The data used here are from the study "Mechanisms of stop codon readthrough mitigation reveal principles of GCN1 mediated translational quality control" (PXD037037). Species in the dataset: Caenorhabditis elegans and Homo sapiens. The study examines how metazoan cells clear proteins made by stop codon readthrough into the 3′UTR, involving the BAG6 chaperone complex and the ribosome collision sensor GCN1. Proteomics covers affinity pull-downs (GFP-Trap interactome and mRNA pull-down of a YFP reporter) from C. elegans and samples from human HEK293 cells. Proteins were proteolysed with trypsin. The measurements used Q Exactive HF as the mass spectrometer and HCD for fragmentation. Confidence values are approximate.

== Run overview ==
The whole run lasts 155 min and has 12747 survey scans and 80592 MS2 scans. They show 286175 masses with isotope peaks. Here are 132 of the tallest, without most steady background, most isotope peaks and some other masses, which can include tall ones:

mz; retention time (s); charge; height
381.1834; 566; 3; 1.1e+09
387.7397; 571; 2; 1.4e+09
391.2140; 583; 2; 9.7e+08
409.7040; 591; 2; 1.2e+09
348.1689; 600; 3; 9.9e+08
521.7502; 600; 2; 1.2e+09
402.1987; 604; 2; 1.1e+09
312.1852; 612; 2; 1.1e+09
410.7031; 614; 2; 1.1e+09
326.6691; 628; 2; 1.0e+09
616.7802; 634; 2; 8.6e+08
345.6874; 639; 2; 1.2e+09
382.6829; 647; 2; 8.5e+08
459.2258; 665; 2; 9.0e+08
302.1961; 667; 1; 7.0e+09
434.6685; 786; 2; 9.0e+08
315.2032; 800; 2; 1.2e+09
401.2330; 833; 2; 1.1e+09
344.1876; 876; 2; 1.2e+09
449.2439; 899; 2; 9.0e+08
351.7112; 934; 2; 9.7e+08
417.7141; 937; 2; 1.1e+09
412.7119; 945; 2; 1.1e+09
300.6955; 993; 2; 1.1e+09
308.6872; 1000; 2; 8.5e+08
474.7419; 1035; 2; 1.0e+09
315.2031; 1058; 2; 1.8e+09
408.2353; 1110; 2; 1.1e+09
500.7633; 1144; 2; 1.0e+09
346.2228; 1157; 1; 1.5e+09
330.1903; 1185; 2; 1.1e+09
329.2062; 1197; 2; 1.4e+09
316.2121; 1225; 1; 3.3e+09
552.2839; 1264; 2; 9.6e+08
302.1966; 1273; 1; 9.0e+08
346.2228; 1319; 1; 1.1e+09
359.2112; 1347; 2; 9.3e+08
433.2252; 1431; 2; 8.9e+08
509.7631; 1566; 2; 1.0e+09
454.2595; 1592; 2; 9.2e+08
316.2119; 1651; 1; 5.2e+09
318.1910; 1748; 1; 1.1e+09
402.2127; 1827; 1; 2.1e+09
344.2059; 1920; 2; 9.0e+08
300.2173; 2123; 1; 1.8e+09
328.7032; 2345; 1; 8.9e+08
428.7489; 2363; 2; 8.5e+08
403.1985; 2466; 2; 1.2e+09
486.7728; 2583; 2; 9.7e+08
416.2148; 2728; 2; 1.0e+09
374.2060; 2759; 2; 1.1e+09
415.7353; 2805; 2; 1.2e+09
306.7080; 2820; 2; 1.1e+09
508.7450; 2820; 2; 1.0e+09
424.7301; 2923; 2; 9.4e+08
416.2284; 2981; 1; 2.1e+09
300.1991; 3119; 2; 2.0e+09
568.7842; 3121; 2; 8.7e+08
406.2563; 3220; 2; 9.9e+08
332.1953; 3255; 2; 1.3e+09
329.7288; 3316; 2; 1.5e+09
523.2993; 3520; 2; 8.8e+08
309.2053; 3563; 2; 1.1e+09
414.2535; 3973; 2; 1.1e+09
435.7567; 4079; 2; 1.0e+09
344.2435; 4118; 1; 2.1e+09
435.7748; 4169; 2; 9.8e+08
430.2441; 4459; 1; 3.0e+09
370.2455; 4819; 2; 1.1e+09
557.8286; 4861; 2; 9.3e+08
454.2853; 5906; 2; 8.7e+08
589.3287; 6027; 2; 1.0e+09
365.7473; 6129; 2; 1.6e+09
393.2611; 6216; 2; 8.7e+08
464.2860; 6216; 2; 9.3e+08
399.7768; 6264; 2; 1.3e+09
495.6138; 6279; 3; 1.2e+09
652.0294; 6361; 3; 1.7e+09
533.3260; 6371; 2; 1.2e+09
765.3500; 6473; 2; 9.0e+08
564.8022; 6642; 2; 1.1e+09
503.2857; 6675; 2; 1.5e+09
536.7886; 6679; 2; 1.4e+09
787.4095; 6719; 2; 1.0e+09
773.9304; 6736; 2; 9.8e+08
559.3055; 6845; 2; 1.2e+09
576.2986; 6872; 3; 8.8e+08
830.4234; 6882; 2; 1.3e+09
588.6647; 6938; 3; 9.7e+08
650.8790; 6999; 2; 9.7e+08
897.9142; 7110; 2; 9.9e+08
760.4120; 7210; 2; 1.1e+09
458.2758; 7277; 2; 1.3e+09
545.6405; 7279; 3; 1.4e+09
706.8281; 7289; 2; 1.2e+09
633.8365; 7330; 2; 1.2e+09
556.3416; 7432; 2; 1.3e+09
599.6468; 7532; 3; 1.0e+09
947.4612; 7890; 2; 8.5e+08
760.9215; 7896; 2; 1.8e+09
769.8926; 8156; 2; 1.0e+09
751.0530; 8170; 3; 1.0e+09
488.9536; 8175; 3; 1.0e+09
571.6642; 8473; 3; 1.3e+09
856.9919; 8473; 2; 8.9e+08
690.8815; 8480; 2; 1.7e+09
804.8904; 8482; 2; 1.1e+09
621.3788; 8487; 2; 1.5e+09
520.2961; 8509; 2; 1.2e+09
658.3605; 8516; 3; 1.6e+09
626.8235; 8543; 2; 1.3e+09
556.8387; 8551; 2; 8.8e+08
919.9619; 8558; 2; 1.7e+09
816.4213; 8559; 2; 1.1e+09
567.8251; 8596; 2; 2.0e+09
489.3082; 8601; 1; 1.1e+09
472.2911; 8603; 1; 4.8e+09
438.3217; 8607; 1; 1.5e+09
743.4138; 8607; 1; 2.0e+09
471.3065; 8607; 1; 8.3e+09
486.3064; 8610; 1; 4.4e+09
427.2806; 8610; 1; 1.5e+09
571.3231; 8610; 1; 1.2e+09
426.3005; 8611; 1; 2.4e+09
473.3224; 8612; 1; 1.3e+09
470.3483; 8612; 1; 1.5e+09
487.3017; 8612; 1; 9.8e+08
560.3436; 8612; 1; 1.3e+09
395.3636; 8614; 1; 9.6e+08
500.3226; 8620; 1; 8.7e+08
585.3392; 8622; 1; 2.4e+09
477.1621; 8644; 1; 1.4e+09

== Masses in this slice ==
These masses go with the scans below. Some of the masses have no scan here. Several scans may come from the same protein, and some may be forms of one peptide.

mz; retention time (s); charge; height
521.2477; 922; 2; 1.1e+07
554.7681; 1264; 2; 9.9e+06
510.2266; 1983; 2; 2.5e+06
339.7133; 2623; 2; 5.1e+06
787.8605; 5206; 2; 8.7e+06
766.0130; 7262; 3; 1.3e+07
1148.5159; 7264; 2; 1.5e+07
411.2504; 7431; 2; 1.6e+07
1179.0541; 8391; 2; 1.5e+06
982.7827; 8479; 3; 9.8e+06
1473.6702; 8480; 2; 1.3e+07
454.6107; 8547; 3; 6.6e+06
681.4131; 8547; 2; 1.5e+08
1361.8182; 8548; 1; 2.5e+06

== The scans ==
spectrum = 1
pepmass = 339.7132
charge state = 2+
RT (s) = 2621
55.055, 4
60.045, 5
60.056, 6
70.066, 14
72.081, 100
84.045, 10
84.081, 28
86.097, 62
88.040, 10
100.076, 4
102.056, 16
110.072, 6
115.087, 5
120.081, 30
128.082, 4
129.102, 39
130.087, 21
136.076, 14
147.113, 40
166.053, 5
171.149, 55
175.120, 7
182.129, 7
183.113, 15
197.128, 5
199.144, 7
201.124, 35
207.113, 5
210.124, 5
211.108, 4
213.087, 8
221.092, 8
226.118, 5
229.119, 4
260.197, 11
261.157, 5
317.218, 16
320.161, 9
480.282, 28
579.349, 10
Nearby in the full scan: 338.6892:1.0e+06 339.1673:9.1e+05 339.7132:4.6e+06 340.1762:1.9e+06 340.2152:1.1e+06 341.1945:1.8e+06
First choice: not identified

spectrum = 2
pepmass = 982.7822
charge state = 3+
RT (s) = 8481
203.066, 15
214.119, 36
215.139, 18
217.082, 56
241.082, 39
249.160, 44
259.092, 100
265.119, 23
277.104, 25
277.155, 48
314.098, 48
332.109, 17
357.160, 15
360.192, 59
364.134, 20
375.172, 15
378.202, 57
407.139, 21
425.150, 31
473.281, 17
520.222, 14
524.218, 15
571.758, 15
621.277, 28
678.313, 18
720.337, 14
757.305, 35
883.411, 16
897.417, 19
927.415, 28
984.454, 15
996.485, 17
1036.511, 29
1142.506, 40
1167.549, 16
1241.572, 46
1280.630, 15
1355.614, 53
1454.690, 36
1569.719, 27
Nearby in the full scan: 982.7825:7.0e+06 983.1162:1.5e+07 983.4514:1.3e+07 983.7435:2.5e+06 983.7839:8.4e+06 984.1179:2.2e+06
First choice: LYTLC(cam)TYVPC(cam)TNFHGLTNVNVDSEE
P(correct): 0.60
Lower-ranked matches: none close
Protein: Large ribosomal subunit protein eL31 (rpl-31, Q9U332), if the peptide is right
Ion assignments: 259.092 -> y_2-18; 360.192 -> b_3-18; 378.202 -> b_3; 314.098 -> internal DSE-18; 277.155 -> b_2; 249.160 -> a_2; 757.305 -> internal PC(cam)TNFH; 425.150 -> internal C(cam)TY; 277.104 -> y_2; 407.139 -> internal C(cam)TY-18; 364.134 -> y_3; 897.417 -> b_7-18; 332.109 -> internal DSE; 996.485 -> b_8-18; 473.281 -> b_4-18; 357.160 -> internal VPC(cam); 524.218 -> internal C(cam)TYV; 375.172 -> internal TLC(cam); 520.222 -> internal YVPC(cam)

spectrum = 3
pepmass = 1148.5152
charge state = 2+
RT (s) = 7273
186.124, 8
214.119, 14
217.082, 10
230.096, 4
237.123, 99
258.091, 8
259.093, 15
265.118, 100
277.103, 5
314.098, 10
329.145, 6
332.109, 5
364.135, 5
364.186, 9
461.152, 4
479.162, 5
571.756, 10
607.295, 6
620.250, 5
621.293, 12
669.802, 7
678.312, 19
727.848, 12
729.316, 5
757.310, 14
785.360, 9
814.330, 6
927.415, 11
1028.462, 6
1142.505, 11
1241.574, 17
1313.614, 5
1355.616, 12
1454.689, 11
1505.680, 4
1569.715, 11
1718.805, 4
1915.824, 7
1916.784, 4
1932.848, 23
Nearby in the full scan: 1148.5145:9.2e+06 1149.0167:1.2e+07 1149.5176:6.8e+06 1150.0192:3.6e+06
First choice: TYVPC(cam)TNFHGLTNVNVDSEE
P(correct): 0.90
Lower-ranked matches: none close
Protein: Large ribosomal subunit protein eL31 (rpl-31, Q9U332)
Ion assignments: 265.118 -> b_2; 237.123 -> a_2; 1932.848 -> y_17; 259.093 -> y_2-18; 214.119 -> internal NV; 757.310 -> internal PC(cam)TNFH; 217.082 -> internal SE; 314.098 -> internal DSE-18; 364.186 -> b_3; 258.091 -> internal PC(cam); 186.124 -> internal NV-28; 1915.824 -> y_17-17; 329.145 -> internal NVD; 277.103 -> y_2; 479.162 -> y_4; 332.109 -> internal DSE; 364.135 -> y_3; 620.250 -> internal PC(cam)TNF; 1718.805 -> b_15; 230.096 -> internal PC(cam)-28; 1505.680 -> b_13; 461.152 -> y_4-18

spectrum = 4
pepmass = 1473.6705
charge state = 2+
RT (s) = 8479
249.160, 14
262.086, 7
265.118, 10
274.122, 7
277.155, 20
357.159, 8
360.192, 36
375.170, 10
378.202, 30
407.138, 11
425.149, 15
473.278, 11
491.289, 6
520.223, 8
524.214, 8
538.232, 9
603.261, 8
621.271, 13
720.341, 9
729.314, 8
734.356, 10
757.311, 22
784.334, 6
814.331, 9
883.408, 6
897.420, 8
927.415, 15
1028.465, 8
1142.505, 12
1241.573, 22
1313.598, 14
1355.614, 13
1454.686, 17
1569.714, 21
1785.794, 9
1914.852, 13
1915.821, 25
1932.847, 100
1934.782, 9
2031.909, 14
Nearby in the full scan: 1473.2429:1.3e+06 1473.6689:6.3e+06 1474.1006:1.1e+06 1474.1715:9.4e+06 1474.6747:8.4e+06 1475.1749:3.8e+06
First choice: LYTLC(cam)TYVPC(cam)TNFHGLTNVNVDSEE
P(correct): 0.90
Lower-ranked matches: none close
Protein: Large ribosomal subunit protein eL31 (rpl-31, Q9U332)
Ion assignments: 1932.847 -> y_17; 360.192 -> b_3-18; 378.202 -> b_3; 1915.821 -> y_17-17; 757.311 -> internal PC(cam)TNFH; 277.155 -> b_2; 425.149 -> internal C(cam)TY; 2031.909 -> y_18; 1313.598 -> y_12; 249.160 -> a_2; 473.278 -> b_4-18; 407.138 -> internal C(cam)TY-18; 265.118 -> internal YT; 375.170 -> internal TLC(cam); 734.356 -> b_6-18; 538.232 -> internal YTLC(cam); 357.159 -> internal VPC(cam); 524.214 -> internal C(cam)TYV; 897.420 -> b_7-18; 520.223 -> internal YVPC(cam); 274.122 -> internal LC(cam); 262.086 -> internal C(cam)T; 491.289 -> b_4

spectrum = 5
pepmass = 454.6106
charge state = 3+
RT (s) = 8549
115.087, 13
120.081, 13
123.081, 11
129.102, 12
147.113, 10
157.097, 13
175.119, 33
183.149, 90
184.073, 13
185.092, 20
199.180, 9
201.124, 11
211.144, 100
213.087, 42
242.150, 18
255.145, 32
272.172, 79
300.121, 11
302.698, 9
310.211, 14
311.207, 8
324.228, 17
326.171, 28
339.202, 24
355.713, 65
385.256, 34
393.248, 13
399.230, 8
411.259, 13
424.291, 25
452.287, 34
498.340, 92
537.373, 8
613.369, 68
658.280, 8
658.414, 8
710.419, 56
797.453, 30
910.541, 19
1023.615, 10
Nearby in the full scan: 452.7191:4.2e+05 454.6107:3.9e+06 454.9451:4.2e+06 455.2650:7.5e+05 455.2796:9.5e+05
First choice: AGLPLISPDLIPR
P(correct): 0.99
Lower-ranked matches: none close
Protein: NADH dehydrogenase [ubiquinone] 1 beta subcomplex subunit 11, mitochondrial (ndub-11, O44509)
Ion assignments: 211.144 -> internal LP; 498.340 -> y_4; 183.149 -> internal LP-28; 272.172 -> y_2; 613.369 -> y_5; 355.713 -> y_6^2+; 710.419 -> y_6; 213.087 -> internal PD; 385.256 -> y_3; 452.287 -> b_5; 175.119 -> y_1; 255.145 -> y_2-17; 797.453 -> y_7; 326.171 -> internal PDL; 424.291 -> a_5; 339.202 -> b_4; 185.092 -> internal SP; 910.541 -> y_8; 242.150 -> b_3; 324.228 -> internal LPL; 411.259 -> internal PLIS; 157.097 -> internal SP-28; 201.124 -> internal IS; 300.121 -> internal SPD; 1023.615 -> y_9; 311.207 -> a_4; 399.230 -> y_7^2+

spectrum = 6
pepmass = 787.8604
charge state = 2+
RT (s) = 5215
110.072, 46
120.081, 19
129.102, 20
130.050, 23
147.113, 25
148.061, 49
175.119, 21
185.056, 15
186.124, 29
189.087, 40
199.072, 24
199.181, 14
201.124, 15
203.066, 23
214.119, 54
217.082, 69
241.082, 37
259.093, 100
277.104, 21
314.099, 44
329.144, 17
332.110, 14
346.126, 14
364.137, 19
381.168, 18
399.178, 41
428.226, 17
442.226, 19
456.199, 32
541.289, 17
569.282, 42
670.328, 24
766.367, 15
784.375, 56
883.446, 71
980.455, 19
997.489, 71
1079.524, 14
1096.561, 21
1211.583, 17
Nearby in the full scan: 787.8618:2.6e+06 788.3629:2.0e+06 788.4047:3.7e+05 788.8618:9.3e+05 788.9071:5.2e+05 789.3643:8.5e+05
Against scan 3, the neutral mass is about 721.31 Da lighter. Shared peaks include that scan's y_2 and y_3. Shifted by that mass: that scan's b_13 to 784.375 (b_7 here), b_15 to 997.489 (b_9 here).
First choice: NFHGLTNVNVDSEE
P(correct): 0.99
Lower-ranked matches: none close
Protein: Large ribosomal subunit protein eL31 (rpl-31, Q9U332)
Ion assignments: 259.093 -> y_2-18; 883.446 -> b_8; 997.489 -> b_9; 217.082 -> internal SE; 784.375 -> b_7; 214.119 -> internal NV; 148.061 -> y_1; 110.072 -> imm. H; 314.099 -> internal DSE-18; 569.282 -> b_5; 399.178 -> b_3; 189.087 -> internal SE-28; 456.199 -> b_4; 186.124 -> internal NV-28; 199.072 -> internal SE-18; 670.328 -> b_6; 130.050 -> y_1-18; 203.066 -> internal DS; 277.104 -> y_2; 1096.561 -> b_10; 980.455 -> b_9-17; 364.137 -> y_3; 442.226 -> b_8^2+; 120.081 -> imm. F; 381.168 -> b_3-18; 1211.583 -> b_11; 329.144 -> internal NVD; 541.289 -> a_5; 185.056 -> internal DS-18; 766.367 -> b_7-18; 1079.524 -> b_10-17; 346.126 -> y_3-18; 332.110 -> internal DSE

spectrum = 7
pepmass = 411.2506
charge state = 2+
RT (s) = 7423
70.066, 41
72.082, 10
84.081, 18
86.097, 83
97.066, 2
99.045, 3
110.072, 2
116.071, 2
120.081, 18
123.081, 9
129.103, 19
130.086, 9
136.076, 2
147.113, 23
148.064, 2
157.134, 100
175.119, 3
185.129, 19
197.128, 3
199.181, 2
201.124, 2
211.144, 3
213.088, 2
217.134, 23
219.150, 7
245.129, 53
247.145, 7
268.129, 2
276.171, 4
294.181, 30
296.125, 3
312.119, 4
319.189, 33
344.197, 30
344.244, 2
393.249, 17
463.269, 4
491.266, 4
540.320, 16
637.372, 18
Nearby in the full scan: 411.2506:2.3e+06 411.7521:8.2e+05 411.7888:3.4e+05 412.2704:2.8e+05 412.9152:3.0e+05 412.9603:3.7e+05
First choice: ALPFVFK
P(correct): 0.95
Lower-ranked matches: none close
Protein: Sulfhydryl oxidase (CELE_F47B7.2, H2KZY5)
Ion assignments: 157.134 -> a_2; 86.097 -> imm. L/I; 245.129 -> internal PF; 70.066 -> imm. P; 319.189 -> y_5^2+; 294.181 -> y_2; 344.197 -> internal PFV; 217.134 -> internal PF-28; 147.113 -> y_1; 129.103 -> y_1-18; 185.129 -> b_2; 120.081 -> imm. F; 637.372 -> y_5; 84.081 -> imm. K-17; 393.249 -> y_3; 540.320 -> y_4; 72.082 -> imm. V; 130.086 -> y_1-17; 219.150 -> internal FV-28; 247.145 -> internal FV; 276.171 -> y_2-18; 491.266 -> internal PFVF; 211.144 -> internal LP

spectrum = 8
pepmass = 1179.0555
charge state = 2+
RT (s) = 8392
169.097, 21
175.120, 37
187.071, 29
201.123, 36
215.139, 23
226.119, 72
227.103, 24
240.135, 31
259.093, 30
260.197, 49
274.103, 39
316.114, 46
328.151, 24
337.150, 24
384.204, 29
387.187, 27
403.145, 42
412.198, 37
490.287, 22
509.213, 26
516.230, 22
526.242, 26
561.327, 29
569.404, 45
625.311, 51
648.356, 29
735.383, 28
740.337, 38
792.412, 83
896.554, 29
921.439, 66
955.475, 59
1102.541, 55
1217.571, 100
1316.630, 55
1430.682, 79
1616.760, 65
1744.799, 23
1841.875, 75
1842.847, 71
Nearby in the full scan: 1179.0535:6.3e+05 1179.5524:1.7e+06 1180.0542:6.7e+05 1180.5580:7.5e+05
First choice: unknown

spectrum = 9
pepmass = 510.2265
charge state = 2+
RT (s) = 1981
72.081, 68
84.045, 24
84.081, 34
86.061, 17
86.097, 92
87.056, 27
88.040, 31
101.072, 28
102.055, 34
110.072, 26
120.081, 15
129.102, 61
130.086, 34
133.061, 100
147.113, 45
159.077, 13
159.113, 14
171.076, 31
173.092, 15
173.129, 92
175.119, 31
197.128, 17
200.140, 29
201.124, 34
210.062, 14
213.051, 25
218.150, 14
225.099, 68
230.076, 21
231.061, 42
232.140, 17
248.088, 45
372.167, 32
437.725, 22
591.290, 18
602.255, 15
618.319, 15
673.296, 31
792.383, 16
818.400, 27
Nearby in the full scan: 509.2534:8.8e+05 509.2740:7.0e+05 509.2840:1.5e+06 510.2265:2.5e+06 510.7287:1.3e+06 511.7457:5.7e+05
First choice: SHFTEAVDN
P(correct): 0.99
Lower-ranked matches: none close
Protein: Medium-chain acyl-CoA ligase ACSF2, mitochondrial (acs-2, O18693)
Ion assignments: 133.061 -> y_1; 225.099 -> b_2; 72.081 -> imm. V; 248.088 -> y_2; 231.061 -> y_2-17; 102.055 -> imm. E; 372.167 -> b_3; 673.296 -> b_6; 88.040 -> imm. D; 87.056 -> imm. N; 110.072 -> imm. H; 84.045 -> imm. E-18; 230.076 -> y_2-18; 602.255 -> b_5; 120.081 -> imm. F

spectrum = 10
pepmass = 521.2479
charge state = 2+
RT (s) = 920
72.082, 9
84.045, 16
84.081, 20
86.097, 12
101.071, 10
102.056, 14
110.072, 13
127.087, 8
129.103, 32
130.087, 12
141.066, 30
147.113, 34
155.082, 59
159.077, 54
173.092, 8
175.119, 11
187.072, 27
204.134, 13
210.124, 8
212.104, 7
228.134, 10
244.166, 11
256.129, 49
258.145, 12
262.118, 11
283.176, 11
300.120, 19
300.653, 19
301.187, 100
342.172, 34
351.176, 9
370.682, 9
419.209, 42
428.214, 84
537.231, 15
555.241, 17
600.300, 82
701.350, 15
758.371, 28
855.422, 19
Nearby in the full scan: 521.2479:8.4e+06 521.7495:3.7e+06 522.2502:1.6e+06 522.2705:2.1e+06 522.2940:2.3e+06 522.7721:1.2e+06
First choice: GEPGTP(ox)GEPGK
P(correct): 0.85
Lower-ranked matches: none close
Protein: Nematode cuticle collagen N-terminal domain-containing protein (dpy-4, O62432)
Ion assignments: 301.187 -> y_3; 428.214 -> y_9^2+; 600.300 -> y_6; 155.082 -> internal PG; 159.077 -> a_2; 256.129 -> a_3; 419.209 -> y_9-18^2+; 147.113 -> y_1; 342.172 -> y_7-18^2+; 129.103 -> y_1-18; 758.371 -> y_8; 187.072 -> b_2; 84.081 -> imm. K-17; 300.653 -> y_6^2+; 855.422 -> y_9; 300.120 -> internal P(ox)GE; 555.241 -> b_6; 84.045 -> imm. E-18; 701.350 -> y_7; 537.231 -> b_6-18; 102.056 -> imm. E; 204.134 -> y_2; 130.087 -> y_1-17; 283.176 -> y_3-18; 351.176 -> y_7^2+; 370.682 -> y_8-18^2+; 127.087 -> internal PG-28

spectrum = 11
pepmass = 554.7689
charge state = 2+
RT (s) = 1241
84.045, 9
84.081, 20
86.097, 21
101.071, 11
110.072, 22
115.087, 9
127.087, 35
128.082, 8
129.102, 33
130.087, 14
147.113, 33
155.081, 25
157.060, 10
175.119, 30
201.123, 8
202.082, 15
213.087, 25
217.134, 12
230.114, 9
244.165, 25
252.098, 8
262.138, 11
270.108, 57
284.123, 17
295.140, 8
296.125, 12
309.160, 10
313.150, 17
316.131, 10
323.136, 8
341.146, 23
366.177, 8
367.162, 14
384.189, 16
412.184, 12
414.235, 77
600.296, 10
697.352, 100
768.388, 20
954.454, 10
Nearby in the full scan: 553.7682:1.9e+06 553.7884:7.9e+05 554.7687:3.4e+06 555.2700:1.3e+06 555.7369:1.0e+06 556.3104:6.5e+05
First choice: GPDAAPGEP(ox)GPK
P(correct): 0.75
Lower-ranked matches: none close
Protein: Nematode cuticle collagen N-terminal domain-containing protein (dpy-4, O62432), if the peptide is right
Ion assignments: 697.352 -> y_7; 414.235 -> y_4; 270.108 -> b_3; 127.087 -> a_2; 129.102 -> y_1-18; 147.113 -> y_1; 244.165 -> y_2; 213.087 -> internal PD; 155.081 -> b_2; 341.146 -> b_4; 84.081 -> imm. K-17; 768.388 -> y_8; 284.123 -> internal PDA; 313.150 -> a_4; 384.189 -> a_5; 130.087 -> y_1-17; 412.184 -> b_5; 954.454 -> y_10; 600.296 -> y_6; 84.045 -> imm. E-18; 323.136 -> b_4-18; 252.098 -> b_3-18

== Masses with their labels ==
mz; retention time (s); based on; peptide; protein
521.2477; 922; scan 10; GEPGTP(ox)GEPGK; dpy-4
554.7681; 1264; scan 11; GPDAAPGEP(ox)GPK (uncertain); dpy-4, if the peptide is right
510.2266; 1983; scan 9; SHFTEAVDN; acs-2
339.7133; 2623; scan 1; no label; -
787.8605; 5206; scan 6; NFHGLTNVNVDSEE; rpl-31
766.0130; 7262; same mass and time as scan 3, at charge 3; TYVPC(cam)TNFHGLTNVNVDSEE; rpl-31
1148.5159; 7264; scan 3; TYVPC(cam)TNFHGLTNVNVDSEE; rpl-31
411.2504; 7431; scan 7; ALPFVFK; Sulfhydryl oxidase (H2KZY5)
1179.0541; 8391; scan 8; no label; -
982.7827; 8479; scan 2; LYTLC(cam)TYVPC(cam)TNFHGLTNVNVDSEE (uncertain); rpl-31, if the peptide is right
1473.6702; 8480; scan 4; LYTLC(cam)TYVPC(cam)TNFHGLTNVNVDSEE; rpl-31
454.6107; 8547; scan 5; AGLPLISPDLIPR; ndub-11
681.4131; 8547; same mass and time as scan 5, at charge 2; AGLPLISPDLIPR; ndub-11
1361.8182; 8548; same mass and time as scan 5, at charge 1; AGLPLISPDLIPR; ndub-11

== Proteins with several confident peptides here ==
- Scans 3, 4 and 6: 3 peptides of Large ribosomal subunit protein eL31 (rpl-31, Q9U332). These scans cover residues 98-122 of its 122 residues. Scan 2 may belong here too.